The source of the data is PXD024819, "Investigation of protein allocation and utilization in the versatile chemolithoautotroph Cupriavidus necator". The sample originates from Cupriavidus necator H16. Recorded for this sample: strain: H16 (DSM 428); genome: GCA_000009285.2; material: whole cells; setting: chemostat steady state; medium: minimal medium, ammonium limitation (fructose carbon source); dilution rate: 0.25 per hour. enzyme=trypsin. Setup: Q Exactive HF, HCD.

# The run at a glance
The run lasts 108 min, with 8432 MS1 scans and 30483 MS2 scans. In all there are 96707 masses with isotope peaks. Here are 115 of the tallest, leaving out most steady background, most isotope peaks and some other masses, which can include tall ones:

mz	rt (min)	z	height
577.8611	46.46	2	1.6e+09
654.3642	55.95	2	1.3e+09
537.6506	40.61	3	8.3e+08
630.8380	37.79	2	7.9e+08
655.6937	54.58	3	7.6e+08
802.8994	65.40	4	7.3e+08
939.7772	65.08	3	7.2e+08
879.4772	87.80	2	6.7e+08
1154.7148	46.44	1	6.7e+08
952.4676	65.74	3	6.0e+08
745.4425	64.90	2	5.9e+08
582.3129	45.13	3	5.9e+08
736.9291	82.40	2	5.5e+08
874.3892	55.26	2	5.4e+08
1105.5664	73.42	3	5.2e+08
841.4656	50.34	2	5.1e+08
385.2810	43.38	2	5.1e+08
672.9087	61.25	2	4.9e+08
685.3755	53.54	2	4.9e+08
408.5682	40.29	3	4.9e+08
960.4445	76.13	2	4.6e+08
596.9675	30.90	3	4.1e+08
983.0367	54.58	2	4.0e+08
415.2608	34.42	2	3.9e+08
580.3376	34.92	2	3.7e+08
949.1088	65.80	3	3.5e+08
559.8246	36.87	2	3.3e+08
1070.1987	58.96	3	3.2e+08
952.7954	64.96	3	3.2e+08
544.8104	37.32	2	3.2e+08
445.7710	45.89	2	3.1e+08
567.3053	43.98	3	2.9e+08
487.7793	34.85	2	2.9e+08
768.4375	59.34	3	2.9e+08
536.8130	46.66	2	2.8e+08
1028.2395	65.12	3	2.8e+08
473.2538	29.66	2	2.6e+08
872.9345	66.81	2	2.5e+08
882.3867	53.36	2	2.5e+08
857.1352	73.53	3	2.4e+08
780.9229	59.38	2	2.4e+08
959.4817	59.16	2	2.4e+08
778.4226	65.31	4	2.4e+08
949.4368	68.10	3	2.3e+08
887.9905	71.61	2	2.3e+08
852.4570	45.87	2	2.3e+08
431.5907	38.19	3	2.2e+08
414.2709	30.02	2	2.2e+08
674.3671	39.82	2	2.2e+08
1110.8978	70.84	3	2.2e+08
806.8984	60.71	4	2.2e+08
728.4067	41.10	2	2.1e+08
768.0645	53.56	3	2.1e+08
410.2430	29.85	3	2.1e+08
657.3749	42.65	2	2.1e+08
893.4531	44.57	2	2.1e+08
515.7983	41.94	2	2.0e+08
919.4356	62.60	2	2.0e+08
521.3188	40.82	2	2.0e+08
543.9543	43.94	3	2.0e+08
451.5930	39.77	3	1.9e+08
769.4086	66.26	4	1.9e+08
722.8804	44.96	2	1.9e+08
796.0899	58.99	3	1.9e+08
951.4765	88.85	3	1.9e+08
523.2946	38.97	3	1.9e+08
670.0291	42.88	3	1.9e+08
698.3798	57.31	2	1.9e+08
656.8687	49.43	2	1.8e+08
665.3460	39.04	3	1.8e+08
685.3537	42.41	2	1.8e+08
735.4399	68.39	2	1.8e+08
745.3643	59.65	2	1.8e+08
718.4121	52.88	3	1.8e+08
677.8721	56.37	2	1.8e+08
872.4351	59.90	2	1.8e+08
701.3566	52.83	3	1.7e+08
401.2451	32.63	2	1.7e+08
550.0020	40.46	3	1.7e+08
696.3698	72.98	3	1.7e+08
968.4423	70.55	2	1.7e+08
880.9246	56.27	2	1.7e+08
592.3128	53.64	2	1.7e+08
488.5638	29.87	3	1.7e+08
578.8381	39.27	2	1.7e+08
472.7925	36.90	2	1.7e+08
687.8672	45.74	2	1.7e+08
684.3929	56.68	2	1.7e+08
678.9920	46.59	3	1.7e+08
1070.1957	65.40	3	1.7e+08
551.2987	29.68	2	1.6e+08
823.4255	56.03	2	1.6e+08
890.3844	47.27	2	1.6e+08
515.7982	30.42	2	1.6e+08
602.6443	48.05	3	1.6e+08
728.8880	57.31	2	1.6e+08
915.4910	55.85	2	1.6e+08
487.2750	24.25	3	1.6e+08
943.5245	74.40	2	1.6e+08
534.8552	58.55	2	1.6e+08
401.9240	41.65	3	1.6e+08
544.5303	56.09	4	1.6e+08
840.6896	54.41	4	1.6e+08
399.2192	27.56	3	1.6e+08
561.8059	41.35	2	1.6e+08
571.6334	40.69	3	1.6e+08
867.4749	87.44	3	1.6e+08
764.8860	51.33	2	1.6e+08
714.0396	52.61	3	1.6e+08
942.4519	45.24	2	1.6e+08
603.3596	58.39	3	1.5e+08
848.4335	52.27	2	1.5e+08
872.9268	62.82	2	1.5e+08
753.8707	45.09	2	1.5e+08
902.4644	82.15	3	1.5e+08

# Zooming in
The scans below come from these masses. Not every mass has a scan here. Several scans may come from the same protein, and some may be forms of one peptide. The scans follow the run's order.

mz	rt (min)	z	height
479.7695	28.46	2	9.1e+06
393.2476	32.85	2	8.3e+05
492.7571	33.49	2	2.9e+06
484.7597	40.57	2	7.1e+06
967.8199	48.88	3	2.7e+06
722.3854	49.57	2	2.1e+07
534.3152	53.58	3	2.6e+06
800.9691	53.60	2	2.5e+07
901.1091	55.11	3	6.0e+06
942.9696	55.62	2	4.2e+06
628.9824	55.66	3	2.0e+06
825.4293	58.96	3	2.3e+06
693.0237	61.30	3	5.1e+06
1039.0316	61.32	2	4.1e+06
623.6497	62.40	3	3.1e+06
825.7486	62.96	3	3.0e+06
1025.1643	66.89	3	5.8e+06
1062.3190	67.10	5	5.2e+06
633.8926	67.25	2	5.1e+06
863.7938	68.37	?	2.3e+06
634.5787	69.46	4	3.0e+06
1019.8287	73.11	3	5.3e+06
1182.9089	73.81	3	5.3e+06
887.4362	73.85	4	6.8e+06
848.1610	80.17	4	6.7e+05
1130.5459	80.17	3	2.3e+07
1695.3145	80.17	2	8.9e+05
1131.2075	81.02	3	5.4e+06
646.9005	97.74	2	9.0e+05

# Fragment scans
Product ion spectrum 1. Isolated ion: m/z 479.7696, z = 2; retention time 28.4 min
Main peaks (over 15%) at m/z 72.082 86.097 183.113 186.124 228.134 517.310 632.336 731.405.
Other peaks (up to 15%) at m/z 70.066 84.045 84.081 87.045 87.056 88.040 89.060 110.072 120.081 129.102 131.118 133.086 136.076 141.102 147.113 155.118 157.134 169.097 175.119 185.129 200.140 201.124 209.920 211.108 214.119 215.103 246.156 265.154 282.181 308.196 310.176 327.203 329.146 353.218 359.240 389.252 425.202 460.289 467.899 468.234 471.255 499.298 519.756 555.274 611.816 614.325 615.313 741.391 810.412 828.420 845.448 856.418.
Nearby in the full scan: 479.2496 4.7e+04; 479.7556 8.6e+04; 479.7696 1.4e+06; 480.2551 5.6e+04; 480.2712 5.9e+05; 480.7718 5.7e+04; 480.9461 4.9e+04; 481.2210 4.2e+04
Proposed peptide: LNVDGTIAR
Match confidence: firm
Source protein: Alkyl hydroperoxide reductase AhpD (ahpD, Q0KBM7)
Labelled peaks: 72.082 [immonium V] | 86.097 [immonium L/I] | 87.056 [immonium N] | 88.040 [immonium D] | 157.134 [int. IA-CO] | 175.119 [y1] | 185.129 [int. IA] | 186.124 [int. NV-CO] | 200.140 [a2] | 211.108 [b2-NH3] | 214.119 [int. NV] | 215.103 [int. VD] | 228.134 [b2] | 246.156 [y2] | 310.176 [b3-NH3] | 327.203 [b3] | 329.146 [int. NVD] | 359.240 [y3] | 425.202 [b4-NH3] | 460.289 [y4] | 471.255 [prec-NH3++] | 499.298 [y5-H2O] | 517.310 [y5] | 614.325 [y6-H2O] | 615.313 [y6-NH3] | 632.336 [y6] | 731.405 [y7] | 828.420 [y8-NH3] | 845.448 [y8]

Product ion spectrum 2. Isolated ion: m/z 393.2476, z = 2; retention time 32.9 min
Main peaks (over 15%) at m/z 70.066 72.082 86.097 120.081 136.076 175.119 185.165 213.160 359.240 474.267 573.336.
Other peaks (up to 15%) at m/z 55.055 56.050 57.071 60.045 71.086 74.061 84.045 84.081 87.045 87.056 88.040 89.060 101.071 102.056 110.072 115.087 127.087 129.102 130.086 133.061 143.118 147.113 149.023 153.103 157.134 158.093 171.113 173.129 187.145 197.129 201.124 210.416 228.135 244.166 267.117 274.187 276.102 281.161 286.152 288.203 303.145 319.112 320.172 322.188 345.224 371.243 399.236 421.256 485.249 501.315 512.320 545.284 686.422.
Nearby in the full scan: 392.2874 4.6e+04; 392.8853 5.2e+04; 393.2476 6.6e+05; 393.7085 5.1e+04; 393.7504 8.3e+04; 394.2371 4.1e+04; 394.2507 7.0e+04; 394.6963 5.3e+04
Proposed peptide: VLVDAIR
Match confidence: fair
Could also be: VLVEGLR (speculative)
Source protein: Alkyl hydroperoxide reductase AhpD (ahpD, Q0KBM7), if the peptide is right
Labelled peaks (first sequence): 72.082 [immonium V] | 86.097 [immonium L/I] | 88.040 [immonium D] | 158.093 [y1-NH3] | 175.119 [y1] | 185.165 [a2] | 213.160 [b2] | 288.203 [y2] | 359.240 [y3] | 474.267 [y4] | 573.336 [y5] | 686.422 [y6]

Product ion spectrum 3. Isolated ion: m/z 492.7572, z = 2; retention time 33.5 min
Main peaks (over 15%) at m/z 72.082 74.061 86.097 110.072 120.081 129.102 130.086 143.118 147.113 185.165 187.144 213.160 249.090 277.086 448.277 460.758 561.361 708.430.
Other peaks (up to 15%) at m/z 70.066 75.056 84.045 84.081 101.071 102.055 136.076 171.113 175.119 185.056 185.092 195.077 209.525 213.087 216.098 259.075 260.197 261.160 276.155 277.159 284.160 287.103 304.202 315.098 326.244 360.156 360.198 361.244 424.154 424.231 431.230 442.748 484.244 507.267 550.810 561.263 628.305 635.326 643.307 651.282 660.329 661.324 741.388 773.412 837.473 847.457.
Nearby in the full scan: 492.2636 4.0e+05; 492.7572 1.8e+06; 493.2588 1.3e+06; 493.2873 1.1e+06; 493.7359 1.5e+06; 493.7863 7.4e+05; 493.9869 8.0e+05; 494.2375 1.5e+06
Proposed peptide: M[Oxidation]EFISTIK
Match confidence: tentative
Could also be: M[Oxidation]EFLSTIK (tentative)
Source protein: Alkyl hydroperoxide reductase AhpD (ahpD, Q0KBM7)
Labelled peaks (first sequence): 74.061 [immonium T] | 84.045 [immonium E-H2O] | 84.081 [immonium K-NH3] | 86.097 [immonium L/I] | 102.055 [immonium E] | 120.081 [immonium F] | 129.102 [y1-H2O] | 130.086 [y1-NH3] | 147.113 [y1] | 213.087 [b2-CH4SO] | 249.090 [a2] | 259.075 [b2-H2O] | 260.197 [y2] | 261.160 [int. FI] | 277.086 [b2] | 360.156 [b3-CH4SO] | 361.244 [y3] | 424.154 [b3] | 448.277 [y4] | 460.758 [prec-CH4SO++] | 484.244 [prec-NH3++] | 561.361 [y5] | 661.324 [b6-CH4SO] | 708.430 [y6] | 837.473 [y7]

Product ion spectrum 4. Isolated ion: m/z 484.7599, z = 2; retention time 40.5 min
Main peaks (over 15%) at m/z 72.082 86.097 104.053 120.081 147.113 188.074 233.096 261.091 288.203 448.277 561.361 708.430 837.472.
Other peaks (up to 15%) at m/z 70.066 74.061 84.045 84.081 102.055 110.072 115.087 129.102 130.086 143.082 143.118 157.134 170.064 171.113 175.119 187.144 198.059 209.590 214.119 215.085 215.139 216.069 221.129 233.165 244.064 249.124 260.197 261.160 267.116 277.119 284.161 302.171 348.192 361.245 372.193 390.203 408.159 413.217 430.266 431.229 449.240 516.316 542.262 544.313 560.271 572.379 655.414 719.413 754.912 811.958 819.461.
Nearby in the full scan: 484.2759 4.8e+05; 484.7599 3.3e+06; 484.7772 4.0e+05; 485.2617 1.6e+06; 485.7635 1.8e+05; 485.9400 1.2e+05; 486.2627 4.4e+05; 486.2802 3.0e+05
Proposed peptide: MEFISTIK
Match confidence: tentative
Could also be: MEFLSTIK (tentative)
Source protein: Alkyl hydroperoxide reductase AhpD (ahpD, Q0KBM7)
Labelled peaks (first sequence): 74.061 [immonium T] | 84.045 [immonium E-H2O] | 84.081 [immonium K-NH3] | 86.097 [immonium L/I] | 102.055 [immonium E] | 104.053 [immonium M] | 120.081 [immonium F] | 129.102 [y1-H2O] | 130.086 [y1-NH3] | 147.113 [y1] | 187.144 [int. TI-CO] | 215.139 [int. TI] | 233.096 [a2] | 233.165 [int. FI-CO] | 249.124 [int. EF-CO] | 260.197 [y2] | 261.091 [b2] | 261.160 [int. FI] | 277.119 [int. EF] | 284.161 [int. IST-H2O] | 302.171 [int. IST] | 348.192 [int. FIS] | 361.245 [y3] | 372.193 [int. EFI-H2O] | 390.203 [int. EFI] | 408.159 [b3] | 430.266 [y4-H2O] | 448.277 [y4] | 449.240 [int. FIST] | 561.361 [y5] | 708.430 [y6] | 819.461 [y7-H2O] | 837.472 [y7]

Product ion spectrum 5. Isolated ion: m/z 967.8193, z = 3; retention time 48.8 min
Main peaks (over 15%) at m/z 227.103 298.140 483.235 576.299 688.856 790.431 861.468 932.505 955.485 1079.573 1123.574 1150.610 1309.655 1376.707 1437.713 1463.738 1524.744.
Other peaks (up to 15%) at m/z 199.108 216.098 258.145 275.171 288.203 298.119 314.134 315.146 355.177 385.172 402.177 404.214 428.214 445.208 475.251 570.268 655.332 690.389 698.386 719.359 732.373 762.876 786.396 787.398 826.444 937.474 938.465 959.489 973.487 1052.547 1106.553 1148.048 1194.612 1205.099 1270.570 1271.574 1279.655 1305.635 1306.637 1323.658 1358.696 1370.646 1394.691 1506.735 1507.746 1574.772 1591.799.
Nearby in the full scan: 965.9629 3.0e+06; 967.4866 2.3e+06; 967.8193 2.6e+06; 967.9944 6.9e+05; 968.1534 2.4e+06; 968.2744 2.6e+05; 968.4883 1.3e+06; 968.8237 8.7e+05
Proposed peptide: AKLEQQGAEPAWQSPEAFAATITAEQK picked at isotope +1
Match confidence: firm
Source protein: Probable extra-cytoplasmic solute receptor (H16_B0766, Q0K361)
Labelled peaks: 199.108 [int. EP-CO] | 216.098 [int. QS] | 227.103 [int. EP] | 258.145 [y2-NH3] | 275.171 [y2] | 298.140 [int. AEP] | 314.134 [int. SPE] | 315.146 [int. WQ] | 355.177 [int. PAW] | 385.172 [int. SPEA] | 402.177 [int. WQS] | 404.214 [y3] | 445.208 [int. PEAF] | 475.251 [y4] | 483.235 [int. PAWQ] | 570.268 [int. PAWQS] | 576.299 [y5] | 655.332 [b12++] | 688.856 [y13++] | 698.386 [b6] | 719.359 [b13++] | 732.373 [y14++] | 762.876 [b14++] | 787.398 [y15-H2O++] | 790.431 [y7] | 826.444 [b8] | 861.468 [y8] | 932.505 [y9] | 937.474 [b9-H2O] | 938.465 [b9-NH3] | 955.485 [b9] | 973.487 [y18++] | 1052.547 [b10] | 1079.573 [y10] | 1123.574 [b11] | 1150.610 [y11] | 1205.099 [b23-NH3++] | 1279.655 [y12] | 1309.655 [b12] | 1358.696 [y13-H2O] | 1376.707 [y13] | 1437.713 [b13] | 1463.738 [y14] | 1506.735 [b14-H2O] | 1507.746 [b14-H2O isotope] | 1524.744 [b14] | 1574.772 [y15-NH3] | 1591.799 [y15]

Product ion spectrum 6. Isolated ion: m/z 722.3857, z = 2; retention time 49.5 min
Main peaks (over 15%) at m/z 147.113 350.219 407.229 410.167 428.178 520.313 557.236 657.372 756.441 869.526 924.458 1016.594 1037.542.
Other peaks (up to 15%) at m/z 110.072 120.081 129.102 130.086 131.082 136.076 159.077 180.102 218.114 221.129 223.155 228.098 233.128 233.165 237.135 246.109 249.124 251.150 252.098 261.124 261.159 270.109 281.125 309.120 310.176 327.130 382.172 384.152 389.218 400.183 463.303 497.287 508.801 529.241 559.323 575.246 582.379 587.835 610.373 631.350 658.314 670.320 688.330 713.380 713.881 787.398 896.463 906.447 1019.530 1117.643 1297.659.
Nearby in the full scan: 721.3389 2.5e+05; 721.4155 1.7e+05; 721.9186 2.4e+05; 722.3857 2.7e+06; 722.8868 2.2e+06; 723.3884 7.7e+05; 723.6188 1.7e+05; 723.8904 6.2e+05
Proposed peptide: [Gln->pyro-Glu]-QASGTFIVHIPYK
Match confidence: firm
Source protein: Probable extra-cytoplasmic solute receptor (H16_B0766, Q0K361)
Labelled peaks: 110.072 [immonium H] | 120.081 [immonium F] | 129.102 [y1-H2O] | 130.086 [y1-NH3] | 131.082 [int. AS-CO] | 136.076 [immonium Y] | 147.113 [y1] | 159.077 [int. AS] | 221.129 [int. TF-CO] | 223.155 [int. HI-CO] | 228.098 [int. SGT-H2O] | 233.128 [int. PY-CO] | 233.165 [int. FI-CO] | 237.135 [int. VH] | 246.109 [int. SGT] | 249.124 [int. TF] | 251.150 [int. HI] | 252.098 [b3-H2O] | 261.124 [int. PY] | 261.159 [int. FI] | 270.109 [b3] | 309.120 [b4-H2O] | 310.176 [y2] | 327.130 [b4] | 350.219 [int. IVH] | 389.218 [y3-H2O] | 400.183 [a5] | 407.229 [y3] | 410.167 [b5-H2O] | 428.178 [b5] | 463.303 [int. IVHI] | 497.287 [int. FIVH] | 508.801 [y8++] | 520.313 [y4] | 557.236 [b6-H2O] | 559.323 [y9++] | 575.246 [b6] | 587.835 [y10++] | 631.350 [y11++] | 657.372 [y5] | 670.320 [b7-H2O] | 688.330 [b7] | 713.380 [prec-H2O++] | 713.881 [prec-H2O++ isotope] | 756.441 [y6] | 787.398 [b8] | 869.526 [y7] | 896.463 [a9] | 906.447 [b9-H2O] | 924.458 [b9] | 1016.594 [y8] | 1019.530 [b10-H2O] | 1037.542 [b10] | 1117.643 [y9] | 1297.659 [b12]

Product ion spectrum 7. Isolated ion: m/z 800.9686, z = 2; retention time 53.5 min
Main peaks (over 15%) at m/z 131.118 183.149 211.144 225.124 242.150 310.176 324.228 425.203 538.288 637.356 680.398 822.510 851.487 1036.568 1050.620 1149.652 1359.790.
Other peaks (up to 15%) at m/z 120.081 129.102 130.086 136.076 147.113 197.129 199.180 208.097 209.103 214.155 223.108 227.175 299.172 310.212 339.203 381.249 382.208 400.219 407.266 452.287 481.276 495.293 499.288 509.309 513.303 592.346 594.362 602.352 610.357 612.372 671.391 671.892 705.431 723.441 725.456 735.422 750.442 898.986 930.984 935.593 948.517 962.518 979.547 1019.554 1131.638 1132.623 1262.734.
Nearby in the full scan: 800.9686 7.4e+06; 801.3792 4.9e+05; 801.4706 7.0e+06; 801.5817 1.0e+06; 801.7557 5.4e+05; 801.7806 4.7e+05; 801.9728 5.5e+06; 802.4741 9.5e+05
Proposed peptide: LQPILGQTIVIDYK
Match confidence: firm
Source protein: Probable extra-cytoplasmic solute receptor (H16_B0766, Q0K361)
Labelled peaks: 129.102 [y1-H2O] | 130.086 [y1-NH3] | 136.076 [immonium Y] | 147.113 [y1] | 183.149 [int. PI-CO] | 199.180 [int. IL-CO] | 211.144 [int. PI] | 214.155 [a2] | 225.124 [b2-NH3] | 227.175 [int. IL] | 242.150 [b2] | 299.172 [int. LGQ] | 310.176 [y2] | 324.228 [int. PIL] | 339.203 [b3] | 381.249 [int. PILG] | 400.219 [int. LGQT] | 425.203 [y3] | 452.287 [b4] | 481.276 [y8-H2O++] | 509.309 [int. PILGQ] | 538.288 [y4] | 610.357 [int. PILGQT] | 637.356 [y5] | 671.391 [y12-H2O++] | 671.892 [y12-H2O++ isotope] | 680.398 [y12++] | 735.422 [y13-H2O++] | 962.518 [y8-NH3] | 979.547 [y8] | 1036.568 [y9] | 1131.638 [y10-H2O] | 1132.623 [y10-NH3] | 1149.652 [y10] | 1262.734 [y11] | 1359.790 [y12]

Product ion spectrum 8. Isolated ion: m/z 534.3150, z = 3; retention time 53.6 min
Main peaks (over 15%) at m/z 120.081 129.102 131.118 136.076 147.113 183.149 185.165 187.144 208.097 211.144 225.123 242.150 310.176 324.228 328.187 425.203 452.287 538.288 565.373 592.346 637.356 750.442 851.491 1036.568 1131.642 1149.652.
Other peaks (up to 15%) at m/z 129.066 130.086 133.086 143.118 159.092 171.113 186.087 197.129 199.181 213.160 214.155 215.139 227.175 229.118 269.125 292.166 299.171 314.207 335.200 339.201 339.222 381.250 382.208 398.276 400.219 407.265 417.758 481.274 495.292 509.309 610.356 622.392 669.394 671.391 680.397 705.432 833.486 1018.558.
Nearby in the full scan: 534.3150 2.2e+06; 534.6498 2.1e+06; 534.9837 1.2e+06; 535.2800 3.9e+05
Same neutral mass as scan 7, at another charge and at about the same time. Recurring here: that scan's y1, y2, y3, y4, y5, y9, y10 and y12++.
Proposed peptide: LQPILGQTIVIDYK
Match confidence: firm
Source protein: Probable extra-cytoplasmic solute receptor (H16_B0766, Q0K361)
Labelled peaks: 129.102 [y1-H2O] | 130.086 [y1-NH3] | 136.076 [immonium Y] | 143.118 [int. LG-CO] | 147.113 [y1] | 171.113 [int. LG] | 183.149 [int. PI-CO] | 185.165 [int. IV-CO] | 186.087 [int. GQ] | 187.144 [int. TI-CO] | 197.129 [int. TI-H2O] | 199.181 [int. IL-CO] | 211.144 [int. PI] | 213.160 [int. IV] | 214.155 [a2] | 215.139 [int. TI] | 225.123 [b2-NH3] | 227.175 [int. IL] | 229.118 [int. ID] | 242.150 [b2] | 292.166 [y2-H2O] | 299.171 [int. LGQ] | 310.176 [y2] | 314.207 [int. TIV] | 324.228 [int. PIL] | 328.187 [int. VID] | 339.201 [b3] | 381.250 [int. PILG] | 400.219 [int. LGQT] | 425.203 [y3] | 452.287 [b4] | 481.274 [y8-H2O++] | 509.309 [int. PILGQ] | 538.288 [y4] | 565.373 [b5] | 610.356 [int. PILGQT] | 622.392 [b6] | 637.356 [y5] | 671.391 [y12-H2O++] | 680.397 [y12++] | 833.486 [b8-H2O] | 851.491 [b8] | 1018.558 [y9-H2O] | 1036.568 [y9] | 1131.642 [y10-H2O] | 1149.652 [y10]

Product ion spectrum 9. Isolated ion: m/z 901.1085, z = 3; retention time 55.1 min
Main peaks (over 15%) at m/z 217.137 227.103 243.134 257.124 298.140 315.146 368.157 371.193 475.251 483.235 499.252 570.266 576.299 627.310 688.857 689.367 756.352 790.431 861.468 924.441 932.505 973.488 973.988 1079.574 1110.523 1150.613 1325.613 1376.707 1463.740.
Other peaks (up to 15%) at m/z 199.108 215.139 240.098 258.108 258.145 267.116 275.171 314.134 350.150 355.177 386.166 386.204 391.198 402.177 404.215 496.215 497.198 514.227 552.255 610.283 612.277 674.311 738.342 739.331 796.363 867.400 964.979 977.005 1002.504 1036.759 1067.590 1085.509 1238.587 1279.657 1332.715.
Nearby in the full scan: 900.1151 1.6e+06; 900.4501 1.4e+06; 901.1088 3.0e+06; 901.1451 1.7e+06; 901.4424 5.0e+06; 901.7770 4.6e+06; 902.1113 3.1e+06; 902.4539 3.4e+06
Proposed peptide: LEQQGAEPAWQSPEAFAATITAEQK
Match confidence: firm
Source protein: Probable extra-cytoplasmic solute receptor (H16_B0766, Q0K361)
Labelled peaks: 199.108 [int. EP-CO] | 215.139 [a2] | 227.103 [int. EP] | 240.098 [int. EQ-H2O] | 243.134 [b2] | 257.124 [int. QQ] | 258.108 [int. EQ] | 258.145 [y2-NH3] | 275.171 [y2] | 298.140 [int. AEP] | 314.134 [int. SPE] | 315.146 [int. WQ] | 355.177 [int. PAW] | 368.157 [int. EQQ-H2O] | 371.193 [b3] | 386.166 [int. EQQ] | 386.204 [y3-H2O] | 391.198 [int. FAAT] | 402.177 [int. WQS] | 404.215 [y3] | 475.251 [y4] | 483.235 [int. PAWQ] | 499.252 [b4] | 570.266 [int. PAWQS] | 576.299 [y5] | 610.283 [b6-NH3] | 627.310 [b6] | 688.857 [y13++] | 738.342 [b7-H2O] | 739.331 [b7-NH3] | 756.352 [b7] | 790.431 [y7] | 861.468 [y8] | 924.441 [b9] | 932.505 [y9] | 964.979 [y18-NH3++] | 973.488 [y18++] | 973.988 [y18++ isotope] | 1079.574 [y10] | 1110.523 [b10] | 1150.613 [y11] | 1238.587 [b11] | 1279.657 [y12] | 1325.613 [b12] | 1376.707 [y13] | 1463.740 [y14]

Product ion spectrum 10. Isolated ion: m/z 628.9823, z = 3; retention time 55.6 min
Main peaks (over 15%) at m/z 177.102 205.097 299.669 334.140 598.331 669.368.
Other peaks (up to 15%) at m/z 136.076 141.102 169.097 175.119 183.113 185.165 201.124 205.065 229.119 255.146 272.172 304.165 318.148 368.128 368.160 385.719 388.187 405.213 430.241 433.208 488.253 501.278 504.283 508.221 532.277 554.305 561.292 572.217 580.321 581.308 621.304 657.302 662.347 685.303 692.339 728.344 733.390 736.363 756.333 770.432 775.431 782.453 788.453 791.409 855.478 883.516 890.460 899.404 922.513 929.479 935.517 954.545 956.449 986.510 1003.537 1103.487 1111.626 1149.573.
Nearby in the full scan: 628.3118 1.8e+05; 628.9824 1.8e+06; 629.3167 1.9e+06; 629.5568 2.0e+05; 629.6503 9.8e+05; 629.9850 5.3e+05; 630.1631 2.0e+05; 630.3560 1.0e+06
Proposed peptide: GFEVVGFYGM[Oxidation]LAPAGTPR
Match confidence: firm
Source protein: Probable extra-cytoplasmic solute receptor (H16_B0766, Q0K361)
Labelled peaks: 136.076 [immonium Y] | 141.102 [int. AP-CO] | 169.097 [int. AP] | 175.119 [y1] | 177.102 [a2] | 201.124 [int. EV-CO] | 205.065 [int. GM[Oxidation]] | 205.097 [b2] | 229.119 [int. EV] | 255.146 [y2-NH3] | 272.172 [y2] | 299.669 [y6++] | 304.165 [int. VGF] | 318.148 [int. GM[Oxidation]L] | 334.140 [b3] | 368.128 [int. YGM[Oxidation]] | 368.160 [int. GFY] | 405.213 [a4] | 430.241 [y4] | 433.208 [b4] | 501.278 [y5] | 504.283 [a5] | 532.277 [b5] | 580.321 [y6-H2O] | 581.308 [y6-NH3] | 598.331 [y6] | 669.368 [y7] | 736.363 [b7] | 782.453 [y8] | 922.513 [y10-CH4SO] | 929.479 [y9] | 956.449 [b9] | 986.510 [y10] | 1103.487 [b10] | 1149.573 [y11]

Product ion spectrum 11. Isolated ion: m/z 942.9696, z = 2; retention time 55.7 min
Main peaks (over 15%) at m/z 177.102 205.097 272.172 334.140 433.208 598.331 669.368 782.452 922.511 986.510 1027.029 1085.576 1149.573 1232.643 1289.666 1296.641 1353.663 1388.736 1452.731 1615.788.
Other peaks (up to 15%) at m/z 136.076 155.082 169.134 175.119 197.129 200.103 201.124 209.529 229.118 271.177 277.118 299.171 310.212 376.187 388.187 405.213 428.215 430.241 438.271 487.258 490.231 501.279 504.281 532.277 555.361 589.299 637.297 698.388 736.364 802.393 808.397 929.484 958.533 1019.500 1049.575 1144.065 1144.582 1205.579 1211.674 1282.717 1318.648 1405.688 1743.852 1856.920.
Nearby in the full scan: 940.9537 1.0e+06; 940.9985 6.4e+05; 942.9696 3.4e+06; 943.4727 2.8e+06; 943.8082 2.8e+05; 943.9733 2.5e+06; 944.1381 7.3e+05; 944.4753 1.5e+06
Same neutral mass as scan 10, in a different charge state and at about the same time. The peaks in common include that scan's y4, y5, y6, y7, y8, y9, y10 and y11.
Proposed peptide: GFEVVGFYGM[Oxidation]LAPAGTPR
Match confidence: firm
Source protein: Probable extra-cytoplasmic solute receptor (H16_B0766, Q0K361)
Labelled peaks: 136.076 [immonium Y] | 175.119 [y1] | 177.102 [a2] | 201.124 [int. EV-CO] | 205.097 [b2] | 229.118 [int. EV] | 272.172 [y2] | 277.118 [int. FE] | 334.140 [b3] | 376.187 [int. FEV] | 405.213 [a4] | 430.241 [y4] | 433.208 [b4] | 501.279 [y5] | 504.281 [a5] | 532.277 [b5] | 589.299 [b6] | 598.331 [y6] | 669.368 [y7] | 736.364 [b7] | 782.452 [y8] | 922.511 [y10-CH4SO] | 929.484 [y9] | 986.510 [y10] | 1085.576 [y11-CH4SO] | 1149.573 [y11] | 1232.643 [y12-CH4SO] | 1289.666 [y13-CH4SO] | 1296.641 [y12] | 1353.663 [y13] | 1388.736 [y14-CH4SO] | 1452.731 [y14]

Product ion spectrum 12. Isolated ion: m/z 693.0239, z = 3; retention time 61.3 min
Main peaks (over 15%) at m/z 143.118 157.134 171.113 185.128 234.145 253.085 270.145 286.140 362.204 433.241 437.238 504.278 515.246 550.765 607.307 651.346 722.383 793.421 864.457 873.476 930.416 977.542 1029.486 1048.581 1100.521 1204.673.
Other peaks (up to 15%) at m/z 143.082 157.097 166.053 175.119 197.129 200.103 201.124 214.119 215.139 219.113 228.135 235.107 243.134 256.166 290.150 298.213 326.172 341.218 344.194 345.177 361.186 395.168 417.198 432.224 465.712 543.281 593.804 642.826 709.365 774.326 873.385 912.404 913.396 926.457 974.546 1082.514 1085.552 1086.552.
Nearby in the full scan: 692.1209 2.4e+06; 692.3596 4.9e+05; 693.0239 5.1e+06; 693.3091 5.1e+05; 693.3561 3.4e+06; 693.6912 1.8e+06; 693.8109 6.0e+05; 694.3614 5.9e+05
Proposed peptide: SSLEGNDAVGVALAAAFAAQSK
Match confidence: firm
Source protein: Alkyl hydroperoxide reductase AhpD (ahpD, Q0KBM7)
Labelled peaks: 143.082 [int. AA] | 143.118 [int. AV-CO] | 157.097 [int. VG] | 157.134 [int. AL-CO] | 171.113 [int. AV] | 185.128 [int. AL] | 200.103 [int. AQ] | 201.124 [int. SL] | 214.119 [int. AAA] | 215.139 [int. LE-CO] | 219.113 [int. AF] | 228.135 [int. AVG] | 234.145 [y2] | 243.134 [int. LE] | 256.166 [int. VGV] | 270.145 [b3-H2O] | 286.140 [int. DAV] | 290.150 [int. AAF] | 341.218 [int. GVAL] | 344.194 [y3-H2O] | 345.177 [y3-NH3] | 361.186 [int. AAAF] | 362.204 [y3] | 417.198 [b4] | 433.241 [y4] | 504.278 [y5] | 651.346 [y6] | 722.383 [y7] | 774.326 [b8] | 793.421 [y8] | 864.457 [y9] | 912.404 [b10-H2O] | 913.396 [b10-NH3] | 930.416 [b10] | 977.542 [y10] | 1029.486 [b11] | 1048.581 [y11] | 1082.514 [b12-H2O] | 1100.521 [b12] | 1204.673 [y13]

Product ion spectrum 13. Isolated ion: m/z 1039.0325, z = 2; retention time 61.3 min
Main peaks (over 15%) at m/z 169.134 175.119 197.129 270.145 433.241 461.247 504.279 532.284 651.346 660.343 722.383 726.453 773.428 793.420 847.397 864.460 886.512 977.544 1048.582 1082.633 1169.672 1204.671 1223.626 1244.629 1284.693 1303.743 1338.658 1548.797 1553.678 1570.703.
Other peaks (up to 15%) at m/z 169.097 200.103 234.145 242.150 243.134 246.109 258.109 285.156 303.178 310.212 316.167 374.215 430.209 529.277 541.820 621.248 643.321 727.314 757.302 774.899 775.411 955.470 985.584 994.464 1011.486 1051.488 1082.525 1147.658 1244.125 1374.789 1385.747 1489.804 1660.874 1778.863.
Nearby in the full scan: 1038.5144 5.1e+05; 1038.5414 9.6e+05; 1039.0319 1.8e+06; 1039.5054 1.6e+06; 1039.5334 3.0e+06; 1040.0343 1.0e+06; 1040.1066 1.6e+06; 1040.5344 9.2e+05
The same neutral mass as scan 12, in a different charge state and at about the same time. The peaks in common include scan 12's y5, y6, y7, y8, y9, y10, y11 and y13.
Proposed peptide: SSLEGNDAVGVALAAAFAAQSK
Match confidence: firm
Source protein: Alkyl hydroperoxide reductase AhpD (ahpD, Q0KBM7)
Labelled peaks: 234.145 [y2] | 270.145 [b3-H2O] | 433.241 [y4] | 504.279 [y5] | 651.346 [y6] | 722.383 [y7] | 757.302 [b8-NH3] | 775.411 [y8-H2O] | 793.420 [y8] | 864.460 [y9] | 977.544 [y10] | 1011.486 [b11-H2O] | 1048.582 [y11] | 1082.525 [b12-H2O] | 1147.658 [y12] | 1204.671 [y13] | 1303.743 [y14] | 1338.658 [b15-NH3] | 1374.789 [y15] | 1489.804 [y16] | 1660.874 [y18]

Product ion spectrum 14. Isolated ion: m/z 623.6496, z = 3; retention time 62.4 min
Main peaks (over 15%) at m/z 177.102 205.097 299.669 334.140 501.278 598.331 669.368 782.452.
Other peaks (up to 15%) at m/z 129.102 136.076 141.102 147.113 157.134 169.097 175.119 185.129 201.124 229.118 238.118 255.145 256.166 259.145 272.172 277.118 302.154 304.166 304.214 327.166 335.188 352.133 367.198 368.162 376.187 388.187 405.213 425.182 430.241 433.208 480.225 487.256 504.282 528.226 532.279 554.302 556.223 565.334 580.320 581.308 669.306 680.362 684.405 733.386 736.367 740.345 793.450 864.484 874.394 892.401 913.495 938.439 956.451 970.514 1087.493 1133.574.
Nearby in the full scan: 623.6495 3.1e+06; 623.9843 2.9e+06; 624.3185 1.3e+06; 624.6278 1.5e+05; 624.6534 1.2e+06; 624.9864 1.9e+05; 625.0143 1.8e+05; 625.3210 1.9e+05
Against scan 11, the neutral mass is about 16.00 Da lighter. The peaks in common include scan 11's b7, y1, y2, y4, y5, y6, y7 and y8. Moved by the same mass: that scan's y9 to 913.495, y10 to 970.514, y11 to 1133.574.
Proposed peptide: GFEVVGFYGMLAPAGTPR
Match confidence: firm
Source protein: Probable extra-cytoplasmic solute receptor (H16_B0766, Q0K361)
Labelled peaks: 136.076 [immonium Y] | 141.102 [int. AP-CO] | 157.134 [int. LA-CO] | 169.097 [int. AP] | 175.119 [y1] | 177.102 [a2] | 185.129 [int. LA] | 201.124 [int. EV-CO] | 205.097 [b2] | 229.118 [int. EV] | 255.145 [y2-NH3] | 256.166 [int. VVG] | 272.172 [y2] | 277.118 [int. FE] | 299.669 [y6++] | 302.154 [int. GML] | 304.166 [int. VGF] | 327.166 [int. PAGT] | 334.140 [b3] | 335.188 [y7++] | 352.133 [int. YGM] | 368.162 [int. GFY] | 376.187 [int. FEV] | 405.213 [a4] | 425.182 [int. GFYG] | 430.241 [y4] | 433.208 [b4] | 501.278 [y5] | 504.282 [a5] | 532.279 [b5] | 580.320 [y6-H2O] | 581.308 [y6-NH3] | 598.331 [y6] | 669.368 [y7] | 736.367 [b7] | 782.452 [y8] | 913.495 [y9] | 938.439 [b9-H2O] | 956.451 [b9] | 970.514 [y10] | 1087.493 [b10] | 1133.574 [y11]

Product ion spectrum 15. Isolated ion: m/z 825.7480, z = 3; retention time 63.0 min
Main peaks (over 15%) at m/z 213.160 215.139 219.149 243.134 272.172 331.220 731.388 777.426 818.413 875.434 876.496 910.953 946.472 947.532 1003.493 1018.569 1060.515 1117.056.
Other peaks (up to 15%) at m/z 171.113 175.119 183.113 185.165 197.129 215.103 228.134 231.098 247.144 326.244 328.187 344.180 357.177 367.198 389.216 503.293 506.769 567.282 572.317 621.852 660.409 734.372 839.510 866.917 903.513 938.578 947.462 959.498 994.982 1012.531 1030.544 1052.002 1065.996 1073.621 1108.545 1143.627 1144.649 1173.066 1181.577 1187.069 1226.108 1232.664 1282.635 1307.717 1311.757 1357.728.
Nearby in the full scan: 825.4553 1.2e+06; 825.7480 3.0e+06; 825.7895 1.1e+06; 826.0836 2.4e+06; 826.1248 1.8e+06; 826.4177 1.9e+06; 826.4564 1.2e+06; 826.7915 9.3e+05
Proposed peptide: LELNNAANPAFNLFWAGWDRR
Match confidence: firm
Source protein: Protease 1 (P15636, Achromobacter lyticus), a common contaminant
Labelled peaks: 175.119 [y1] | 215.139 [a2] | 228.134 [int. LN] | 243.134 [b2] | 331.220 [y2] | 357.177 [int. ELN] | 567.282 [b5-NH3] | 734.372 [y11++] | 818.413 [y13++] | 866.917 [y14-NH3++] | 875.434 [y14++] | 910.953 [y15++] | 946.472 [y7] | 994.982 [y17-NH3++] | 1003.493 [y17++] | 1052.002 [y18-NH3++] | 1060.515 [y18++] | 1108.545 [y19-NH3++] | 1117.056 [y19++] | 1173.066 [y20-NH3++] | 1181.577 [y20++]

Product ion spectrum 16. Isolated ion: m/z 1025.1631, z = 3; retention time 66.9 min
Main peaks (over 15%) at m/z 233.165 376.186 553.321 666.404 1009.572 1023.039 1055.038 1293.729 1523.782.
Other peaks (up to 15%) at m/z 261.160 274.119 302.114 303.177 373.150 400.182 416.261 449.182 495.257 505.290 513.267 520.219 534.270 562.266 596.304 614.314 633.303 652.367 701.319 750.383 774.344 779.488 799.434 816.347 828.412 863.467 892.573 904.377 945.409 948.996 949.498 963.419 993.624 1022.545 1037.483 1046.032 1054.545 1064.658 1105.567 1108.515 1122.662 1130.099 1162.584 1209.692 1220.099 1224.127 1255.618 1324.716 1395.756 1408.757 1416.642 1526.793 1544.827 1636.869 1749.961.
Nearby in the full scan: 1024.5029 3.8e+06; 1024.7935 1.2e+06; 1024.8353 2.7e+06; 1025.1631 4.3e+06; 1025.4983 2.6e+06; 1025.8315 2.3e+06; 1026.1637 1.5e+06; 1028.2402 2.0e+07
Proposed peptide: GSSPALTDVM[Oxidation]GGQAQMMADSIPLFTQYIK
Match confidence: fair
Could also be: GSSPALTDVMGGQAQM[Oxidation]MADSIPLFTQYIK (speculative)
Source protein: Probable extra-cytoplasmic solute receptor (H16_B0766, Q0K361)
Labelled peaks (first sequence): 400.182 [b5] | 495.257 [b6-H2O] | 505.290 [y8++] | 513.267 [b6] | 553.321 [y9-NH3++] | 596.304 [b7-H2O] | 614.314 [b7] | 652.367 [y5] | 750.383 [int. PLFTQY] | 799.434 [y6] | 828.412 [b9] | 1009.572 [y8] | 1122.662 [y9] | 1209.692 [y10] | 1324.716 [y11] | 1395.756 [y12] | 1416.642 [b15] | 1526.793 [y13]
Further peaks fit a co-eluting peptide: IFDWADGGTPNM[Oxidation]ILDDGGDATLLLHLGAR (3+, m/z 1024.17): 261.160 [b2] | 303.177 [y3] | 376.186 [b3] | 416.261 [y4] | 562.266 [b4] | 633.303 [b5] | 666.404 [y6] | 779.488 [y7] | 892.573 [y8] | 963.419 [b9] | 993.624 [y9] | 1064.658 [y10] | 1293.729 [y13] | 1408.757 [y14] | 1523.782 [y15] | 1636.869 [y16] | 1749.961 [y17]

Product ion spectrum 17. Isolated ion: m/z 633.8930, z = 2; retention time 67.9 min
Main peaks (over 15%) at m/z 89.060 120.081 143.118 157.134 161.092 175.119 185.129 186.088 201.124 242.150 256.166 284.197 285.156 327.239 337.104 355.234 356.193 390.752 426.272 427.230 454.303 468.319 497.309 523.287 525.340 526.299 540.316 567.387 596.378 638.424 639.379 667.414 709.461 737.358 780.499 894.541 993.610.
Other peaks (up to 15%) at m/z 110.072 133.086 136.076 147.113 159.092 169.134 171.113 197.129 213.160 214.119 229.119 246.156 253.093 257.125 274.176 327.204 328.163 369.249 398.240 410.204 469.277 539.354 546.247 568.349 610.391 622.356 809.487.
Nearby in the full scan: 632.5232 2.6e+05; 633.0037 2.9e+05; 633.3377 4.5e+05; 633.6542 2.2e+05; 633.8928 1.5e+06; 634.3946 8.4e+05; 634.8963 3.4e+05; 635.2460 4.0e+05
Proposed peptide: IAAVIVAAANVIAA
Match confidence: firm
Source protein: Alkyl hydroperoxide reductase AhpD (ahpD, Q0KBM7)
Labelled peaks: 143.118 [int. AV-CO] | 157.134 [a2] | 161.092 [y2] | 171.113 [int. AV] | 185.129 [b2] | 186.088 [int. AN] | 213.160 [int. VI] | 214.119 [int. NV] | 242.150 [int. AAV] | 256.166 [b3] | 257.125 [int. AAN] | 274.176 [y3] | 284.197 [int. AVI] | 285.156 [int. ANV] | 327.204 [int. NVI] | 327.239 [a4] | 328.163 [int. AAAN] | 355.234 [b4] | 356.193 [int. AANV] | 398.240 [int. ANVI] | 468.319 [b5] | 567.387 [b6] | 638.424 [b7] | 709.461 [b8] | 780.499 [b9] | 894.541 [b10] | 993.610 [b11]

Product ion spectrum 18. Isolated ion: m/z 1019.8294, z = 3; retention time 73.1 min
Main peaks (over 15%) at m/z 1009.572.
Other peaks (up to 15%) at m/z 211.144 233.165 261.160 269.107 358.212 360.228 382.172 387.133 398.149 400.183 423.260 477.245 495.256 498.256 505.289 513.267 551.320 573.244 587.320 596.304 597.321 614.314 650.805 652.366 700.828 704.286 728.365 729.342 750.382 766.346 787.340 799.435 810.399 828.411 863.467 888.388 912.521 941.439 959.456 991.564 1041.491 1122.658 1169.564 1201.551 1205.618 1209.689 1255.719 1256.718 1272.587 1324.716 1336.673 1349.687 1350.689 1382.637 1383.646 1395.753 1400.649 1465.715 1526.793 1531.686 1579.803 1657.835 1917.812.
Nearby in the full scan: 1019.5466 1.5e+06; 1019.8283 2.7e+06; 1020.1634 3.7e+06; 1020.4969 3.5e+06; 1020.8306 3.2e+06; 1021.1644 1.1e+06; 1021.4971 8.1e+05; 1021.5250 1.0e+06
Proposed peptide: GSSPALTDVMGGQAQMMADSIPLFTQYIK
Match confidence: firm
Source protein: Probable extra-cytoplasmic solute receptor (H16_B0766, Q0K361)
Labelled peaks: 211.144 [int. IP] | 233.165 [int. LF-CO] | 261.160 [int. LF] | 358.212 [int. PLF] | 382.172 [b5-H2O] | 400.183 [b5] | 423.260 [y3] | 495.256 [b6-H2O] | 498.256 [int. PALTD] | 505.289 [y8++] | 513.267 [b6] | 551.320 [y4] | 587.320 [int. PLFTQ] | 596.304 [b7-H2O] | 597.321 [int. PALTDV] | 614.314 [b7] | 652.366 [y5] | 729.342 [b8] | 750.382 [int. PLFTQY] | 799.435 [y6] | 810.399 [b9-H2O] | 828.411 [b9] | 912.521 [y7] | 941.439 [b10-H2O] | 959.456 [b10] | 991.564 [y8-H2O] | 1009.572 [y8] | 1122.658 [y9] | 1201.551 [b13] | 1209.689 [y10] | 1272.587 [b14] | 1324.716 [y11] | 1382.637 [b15-H2O] | 1383.646 [b15-H2O isotope] | 1395.753 [y12] | 1400.649 [b15] | 1526.793 [y13] | 1531.686 [b16] | 1657.835 [y14] | 1917.812 [b20-H2O]

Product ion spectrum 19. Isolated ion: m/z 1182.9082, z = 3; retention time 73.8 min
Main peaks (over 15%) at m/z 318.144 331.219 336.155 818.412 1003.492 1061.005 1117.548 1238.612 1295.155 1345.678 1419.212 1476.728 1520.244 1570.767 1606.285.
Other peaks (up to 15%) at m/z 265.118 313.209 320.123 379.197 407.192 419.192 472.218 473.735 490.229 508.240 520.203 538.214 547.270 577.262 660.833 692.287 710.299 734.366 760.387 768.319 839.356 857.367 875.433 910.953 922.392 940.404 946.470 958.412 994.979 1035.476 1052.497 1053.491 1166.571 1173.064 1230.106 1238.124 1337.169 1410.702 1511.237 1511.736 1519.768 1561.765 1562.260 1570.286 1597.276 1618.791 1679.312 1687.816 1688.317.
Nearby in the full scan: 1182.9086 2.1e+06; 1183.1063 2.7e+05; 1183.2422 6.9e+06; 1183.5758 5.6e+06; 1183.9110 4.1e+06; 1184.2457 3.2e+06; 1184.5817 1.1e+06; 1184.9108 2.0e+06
Compared with scan 15, the neutral mass is about 1071.48 Da heavier. Shared peaks include scan 15's y2, y7, y11++, y13++, y14++, y15++ and y17++.
Proposed peptide: ATYATSDFTLLELN[Deamidated]NAANPAFNLFWAGWDRR
Match confidence: firm
Source protein: Protease 1 (P15636, Achromobacter lyticus), a common contaminant
Labelled peaks: 265.118 [int. TY] | 313.209 [y2-H2O] | 318.144 [b3-H2O] | 331.219 [y2] | 336.155 [b3] | 379.197 [a4] | 407.192 [b4] | 473.735 [y7++] | 490.229 [b5-H2O] | 508.240 [b5] | 547.270 [y8++] | 577.262 [b6-H2O] | 660.833 [y10++] | 692.287 [b7-H2O] | 710.299 [b7] | 734.366 [y11++] | 760.387 [y6] | 818.412 [y13++] | 839.356 [b8-H2O] | 857.367 [b8] | 875.433 [y14++] | 910.953 [y15++] | 940.404 [b9-H2O] | 946.470 [y7] | 958.412 [b9] | 994.979 [y17-NH3++] | 1003.492 [y17++] | 1052.497 [y18-NH3++] | 1053.491 [b10-H2O] | 1061.005 [y18++] | 1117.548 [y19++] | 1166.571 [b11-H2O] | 1173.064 [y20-H2O++] | 1230.106 [y21-NH3++] | 1238.612 [y21++] | 1295.155 [y22++] | 1337.169 [y23-NH3++] | 1345.678 [y23++] | 1410.702 [y24-NH3++] | 1419.212 [y24++] | 1476.728 [y25++] | 1511.237 [y26-H2O++] | 1511.736 [y26-NH3++] | 1520.244 [y26++] | 1561.765 [y27-H2O++] | 1562.260 [y27-NH3++] | 1570.767 [y27++] | 1597.276 [y28-H2O++] | 1606.285 [y28++] | 1618.791 [y13-NH3] | 1679.312 [y29-NH3++] | 1687.816 [y29++] | 1688.317 [y29++ isotope]

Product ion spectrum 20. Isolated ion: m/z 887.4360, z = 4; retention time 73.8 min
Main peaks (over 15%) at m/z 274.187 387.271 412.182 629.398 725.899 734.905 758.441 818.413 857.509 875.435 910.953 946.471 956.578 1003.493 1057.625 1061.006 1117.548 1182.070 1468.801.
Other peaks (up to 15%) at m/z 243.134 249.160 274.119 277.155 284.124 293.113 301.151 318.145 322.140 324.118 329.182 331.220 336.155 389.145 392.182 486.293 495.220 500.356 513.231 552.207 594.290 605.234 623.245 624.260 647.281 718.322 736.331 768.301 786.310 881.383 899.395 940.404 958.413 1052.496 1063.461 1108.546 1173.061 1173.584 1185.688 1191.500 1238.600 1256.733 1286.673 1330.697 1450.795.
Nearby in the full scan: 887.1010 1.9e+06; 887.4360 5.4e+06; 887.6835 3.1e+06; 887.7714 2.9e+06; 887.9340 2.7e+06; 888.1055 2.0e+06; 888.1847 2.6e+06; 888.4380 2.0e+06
Same neutral mass as scan 19, at another charge and at about the same time. Shared peaks include that scan's y7, y13++, y14++, y15++, y17++, y18++, y19++ and y21++.
Proposed peptide: ATYATSDFTLLELN[Deamidated]NAANPAFNLFWAGWDRR
Match confidence: good
Source protein: Protease 1 (P15636, Achromobacter lyticus), a common contaminant
Labelled peaks: 318.145 [b3-H2O] | 331.220 [y2] | 336.155 [b3] | 818.413 [y13++] | 875.435 [y14++] | 910.953 [y15++] | 940.404 [b9-H2O] | 946.471 [y7] | 958.413 [b9] | 1003.493 [y17++] | 1052.496 [y18-NH3++] | 1061.006 [y18++] | 1108.546 [y19-H2O++] | 1117.548 [y19++] | 1173.061 [y20-H2O++] | 1182.070 [y20++] | 1238.600 [y21++]

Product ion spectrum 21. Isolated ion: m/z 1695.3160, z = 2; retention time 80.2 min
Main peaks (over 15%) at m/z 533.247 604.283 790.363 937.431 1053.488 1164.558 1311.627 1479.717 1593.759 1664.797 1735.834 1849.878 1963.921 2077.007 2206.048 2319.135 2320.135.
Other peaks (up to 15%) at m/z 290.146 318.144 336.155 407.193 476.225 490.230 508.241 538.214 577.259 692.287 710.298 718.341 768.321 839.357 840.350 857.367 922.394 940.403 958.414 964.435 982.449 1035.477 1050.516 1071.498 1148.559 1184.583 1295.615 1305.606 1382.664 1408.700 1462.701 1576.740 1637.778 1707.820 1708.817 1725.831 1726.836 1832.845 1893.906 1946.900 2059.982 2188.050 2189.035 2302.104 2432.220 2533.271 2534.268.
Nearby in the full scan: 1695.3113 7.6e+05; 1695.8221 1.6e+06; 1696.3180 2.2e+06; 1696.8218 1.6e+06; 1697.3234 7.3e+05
Relative to scan 19, the neutral mass is about 157.09 Da lighter. Shared peaks include that scan's b3, b4, b5, b7, b8 and b9.
Proposed peptide: ATYATSDFTLLELNNAANPAFNLFWAGWDR
Match confidence: firm
Source protein: Protease 1 (P15636, Achromobacter lyticus), a common contaminant
Labelled peaks: 290.146 [y2] | 318.144 [b3-H2O] | 336.155 [b3] | 407.193 [b4] | 476.225 [y3] | 490.230 [b5-H2O] | 508.241 [b5] | 533.247 [y4] | 577.259 [b6-H2O] | 604.283 [y5] | 692.287 [b7-H2O] | 710.298 [b7] | 790.363 [y6] | 839.357 [b8-H2O] | 857.367 [b8] | 937.431 [y7] | 940.403 [b9-H2O] | 958.414 [b9] | 1050.516 [y8] | 1053.488 [b10-H2O] | 1071.498 [b10] | 1164.558 [y9] | 1184.583 [b11] | 1295.615 [b12-H2O] | 1311.627 [y10] | 1382.664 [y11] | 1408.700 [b13-H2O] | 1462.701 [y12-NH3] | 1479.717 [y12] | 1576.740 [y13-NH3] | 1593.759 [y13] | 1637.778 [b15-NH3] | 1664.797 [y14] | 1707.820 [b16-H2O] | 1708.817 [b16-NH3] | 1725.831 [b16] | 1726.836 [b16 isotope] | 1735.834 [y15] | 1832.845 [y16-NH3] | 1849.878 [y16] | 1946.900 [y17-NH3] | 1963.921 [y17] | 2059.982 [y18-NH3] | 2077.007 [y18] | 2188.050 [y19-H2O] | 2189.035 [y19-NH3] | 2206.048 [y19] | 2302.104 [y20-NH3] | 2319.135 [y20] | 2320.135 [y20 isotope] | 2432.220 [y21] | 2533.271 [y22] | 2534.268 [y22 isotope]

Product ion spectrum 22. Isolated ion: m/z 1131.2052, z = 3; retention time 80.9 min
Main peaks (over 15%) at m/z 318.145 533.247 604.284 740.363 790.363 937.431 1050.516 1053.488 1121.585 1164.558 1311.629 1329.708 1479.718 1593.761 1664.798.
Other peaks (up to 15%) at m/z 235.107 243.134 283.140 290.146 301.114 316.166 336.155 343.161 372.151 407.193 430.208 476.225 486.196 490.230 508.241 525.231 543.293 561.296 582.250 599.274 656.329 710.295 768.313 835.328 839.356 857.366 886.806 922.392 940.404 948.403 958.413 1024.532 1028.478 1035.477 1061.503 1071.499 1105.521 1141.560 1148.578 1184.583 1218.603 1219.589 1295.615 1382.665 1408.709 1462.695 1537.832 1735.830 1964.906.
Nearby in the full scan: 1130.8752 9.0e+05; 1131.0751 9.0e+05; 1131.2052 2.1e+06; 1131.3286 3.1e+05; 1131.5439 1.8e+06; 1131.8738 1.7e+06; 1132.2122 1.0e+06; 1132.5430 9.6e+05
Proposed peptide: ATYATSDFTLLELN[Deamidated]NAANPAFNLFWAGWDR picked at isotope +1
Match confidence: tentative
Could also be: ATYATSDFTLLELNN[Deamidated]AANPAFNLFWAGWDR picked at isotope +1 (tentative)
Source protein: Protease 1 (P15636, Achromobacter lyticus), a common contaminant
Labelled peaks (first sequence): 235.107 [int. YA] | 243.134 [int. LE] | 283.140 [int. ANP] | 290.146 [y2] | 301.114 [int. N[Deamidated]NA] | 316.166 [int. PAF] | 318.145 [b3-H2O] | 336.155 [b3] | 343.161 [int. LN[Deamidated]N] | 372.151 [int. N[Deamidated]NAA] | 407.193 [b4] | 430.208 [int. NPAF] | 476.225 [y3] | 490.230 [b5-H2O] | 508.241 [b5] | 533.247 [y4] | 543.293 [int. PAFNL] | 604.284 [y5] | 710.295 [b7] | 740.363 [y12++] | 790.363 [y6] | 839.356 [b8-H2O] | 857.366 [b8] | 937.431 [y7] | 940.404 [b9-H2O] | 958.413 [b9] | 1050.516 [y8] | 1053.488 [b10-H2O] | 1071.499 [b10] | 1164.558 [y9] | 1184.583 [b11] | 1295.615 [b12-H2O] | 1311.629 [y10] | 1382.665 [y11] | 1408.709 [b13-H2O] | 1462.695 [y12-NH3] | 1479.718 [y12] | 1593.761 [y13] | 1664.798 [y14] | 1735.830 [y15] | 1964.906 [y17]

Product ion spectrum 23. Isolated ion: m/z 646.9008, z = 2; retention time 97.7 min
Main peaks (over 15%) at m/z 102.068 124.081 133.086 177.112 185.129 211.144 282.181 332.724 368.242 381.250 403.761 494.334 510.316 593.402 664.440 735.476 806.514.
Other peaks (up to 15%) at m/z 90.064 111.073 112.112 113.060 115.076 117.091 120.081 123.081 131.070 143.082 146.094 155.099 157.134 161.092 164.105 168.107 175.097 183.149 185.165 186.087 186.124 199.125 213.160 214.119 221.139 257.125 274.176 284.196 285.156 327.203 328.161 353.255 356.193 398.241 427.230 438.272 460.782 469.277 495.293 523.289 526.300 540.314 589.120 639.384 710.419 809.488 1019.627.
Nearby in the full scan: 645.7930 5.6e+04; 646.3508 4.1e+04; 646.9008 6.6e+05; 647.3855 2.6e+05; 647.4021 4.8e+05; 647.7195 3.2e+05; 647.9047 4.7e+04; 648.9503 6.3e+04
Against scan 17, the neutral mass is about 26.02 Da heavier. Shared peaks include scan 17's y2 and y3. Moved by the same mass: that scan's b2 to 211.144, b3 to 282.181, b4 to 381.250, b5 to 494.334, b6 to 593.402.
Proposed peptide: [Delta:H(2)C(2)]-IAAVIVAAANVIAA
Match confidence: good
Source protein: Alkyl hydroperoxide reductase AhpD (ahpD, Q0KBM7)
Labelled peaks: 112.112 [a1] | 143.082 [y2-H2O] | 161.092 [y2] | 183.149 [a2] | 211.144 [b2] | 214.119 [int. AAA] | 257.125 [int. AAN] | 274.176 [y3] | 282.181 [b3] | 284.196 [int. AVI] | 285.156 [int. ANV] | 327.203 [int. NVI] | 328.161 [int. AAAN] | 353.255 [a4] | 356.193 [int. AANV] | 381.250 [b4] | 398.241 [int. ANVI] | 494.334 [b5] | 593.402 [b6] | 664.440 [b7] | 735.476 [b8] | 806.514 [b9] | 1019.627 [b11]

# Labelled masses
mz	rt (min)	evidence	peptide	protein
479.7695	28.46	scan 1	LNVDGTIAR	ahpD
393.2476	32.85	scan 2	VLVDAIR (uncertain)	ahpD, if the peptide is right
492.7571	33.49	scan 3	M[Oxidation]EFISTIK (I or L uncertain)	ahpD
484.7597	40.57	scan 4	MEFISTIK (I or L uncertain)	ahpD
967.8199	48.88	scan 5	AKLEQQGAEPAWQSPEAFAATITAEQK picked at isotope +1	Probable extra-cytoplasmic solute receptor (Q0K361)
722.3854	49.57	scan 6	[Gln->pyro-Glu]-QASGTFIVHIPYK	Probable extra-cytoplasmic solute receptor (Q0K361)
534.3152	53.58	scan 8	LQPILGQTIVIDYK	Probable extra-cytoplasmic solute receptor (Q0K361)
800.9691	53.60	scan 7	LQPILGQTIVIDYK	Probable extra-cytoplasmic solute receptor (Q0K361)
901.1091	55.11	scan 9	LEQQGAEPAWQSPEAFAATITAEQK	Probable extra-cytoplasmic solute receptor (Q0K361)
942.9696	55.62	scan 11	GFEVVGFYGM[Oxidation]LAPAGTPR	Probable extra-cytoplasmic solute receptor (Q0K361)
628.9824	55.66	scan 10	GFEVVGFYGM[Oxidation]LAPAGTPR	Probable extra-cytoplasmic solute receptor (Q0K361)
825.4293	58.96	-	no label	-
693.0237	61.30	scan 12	SSLEGNDAVGVALAAAFAAQSK	ahpD
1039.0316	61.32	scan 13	SSLEGNDAVGVALAAAFAAQSK	ahpD
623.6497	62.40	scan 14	GFEVVGFYGMLAPAGTPR	Probable extra-cytoplasmic solute receptor (Q0K361)
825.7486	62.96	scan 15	LELNNAANPAFNLFWAGWDRR	Protease 1 (P15636) of Achromobacter lyticus, a contaminant
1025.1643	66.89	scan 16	GSSPALTDVM[Oxidation]GGQAQMMADSIPLFTQYIK (site uncertain)	Probable extra-cytoplasmic solute receptor (Q0K361)
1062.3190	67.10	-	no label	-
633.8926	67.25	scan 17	IAAVIVAAANVIAA	ahpD
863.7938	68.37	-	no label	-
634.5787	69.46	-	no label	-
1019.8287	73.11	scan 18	GSSPALTDVMGGQAQMMADSIPLFTQYIK	Probable extra-cytoplasmic solute receptor (Q0K361)
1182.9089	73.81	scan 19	ATYATSDFTLLELN[Deamidated]NAANPAFNLFWAGWDRR	Protease 1 (P15636) of Achromobacter lyticus, a contaminant
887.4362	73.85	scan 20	ATYATSDFTLLELN[Deamidated]NAANPAFNLFWAGWDRR	Protease 1 (P15636) of Achromobacter lyticus, a contaminant
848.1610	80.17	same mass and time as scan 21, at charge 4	ATYATSDFTLLELNNAANPAFNLFWAGWDR	Protease 1 (P15636) of Achromobacter lyticus, a contaminant
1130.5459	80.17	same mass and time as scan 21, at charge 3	ATYATSDFTLLELNNAANPAFNLFWAGWDR	Protease 1 (P15636) of Achromobacter lyticus, a contaminant
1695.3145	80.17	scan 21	ATYATSDFTLLELNNAANPAFNLFWAGWDR	Protease 1 (P15636) of Achromobacter lyticus, a contaminant
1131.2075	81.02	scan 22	ATYATSDFTLLELN[Deamidated]NAANPAFNLFWAGWDR picked at isotope +1 (uncertain)	Protease 1 (P15636) of Achromobacter lyticus, a contaminant
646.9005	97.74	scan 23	[Delta:H(2)C(2)]-IAAVIVAAANVIAA	ahpD

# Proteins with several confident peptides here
- Scans 1, 3, 4, 12, 13, 17 and 23: 4 peptides of Alkyl hydroperoxide reductase AhpD (ahpD, Q0KBM7). These scans cover residues 1-8, 20-50 and 159-172 of its 172 residues. Scan 2 may belong here too.
- Scans 5, 6, 7, 8, 9, 10, 11, 14, 16 and 18: 6 peptides of Probable extra-cytoplasmic solute receptor (H16_B0766, Q0K361). These scans cover residues 66-79, 185-226, 257-274 and 295-321 of its 335 residues.
- Scans 15, 19, 20, 21 and 22: 3 peptides of Protease 1 (P15636, Achromobacter lyticus), a common contaminant. These scans cover residues 312-342 of its 653 residues.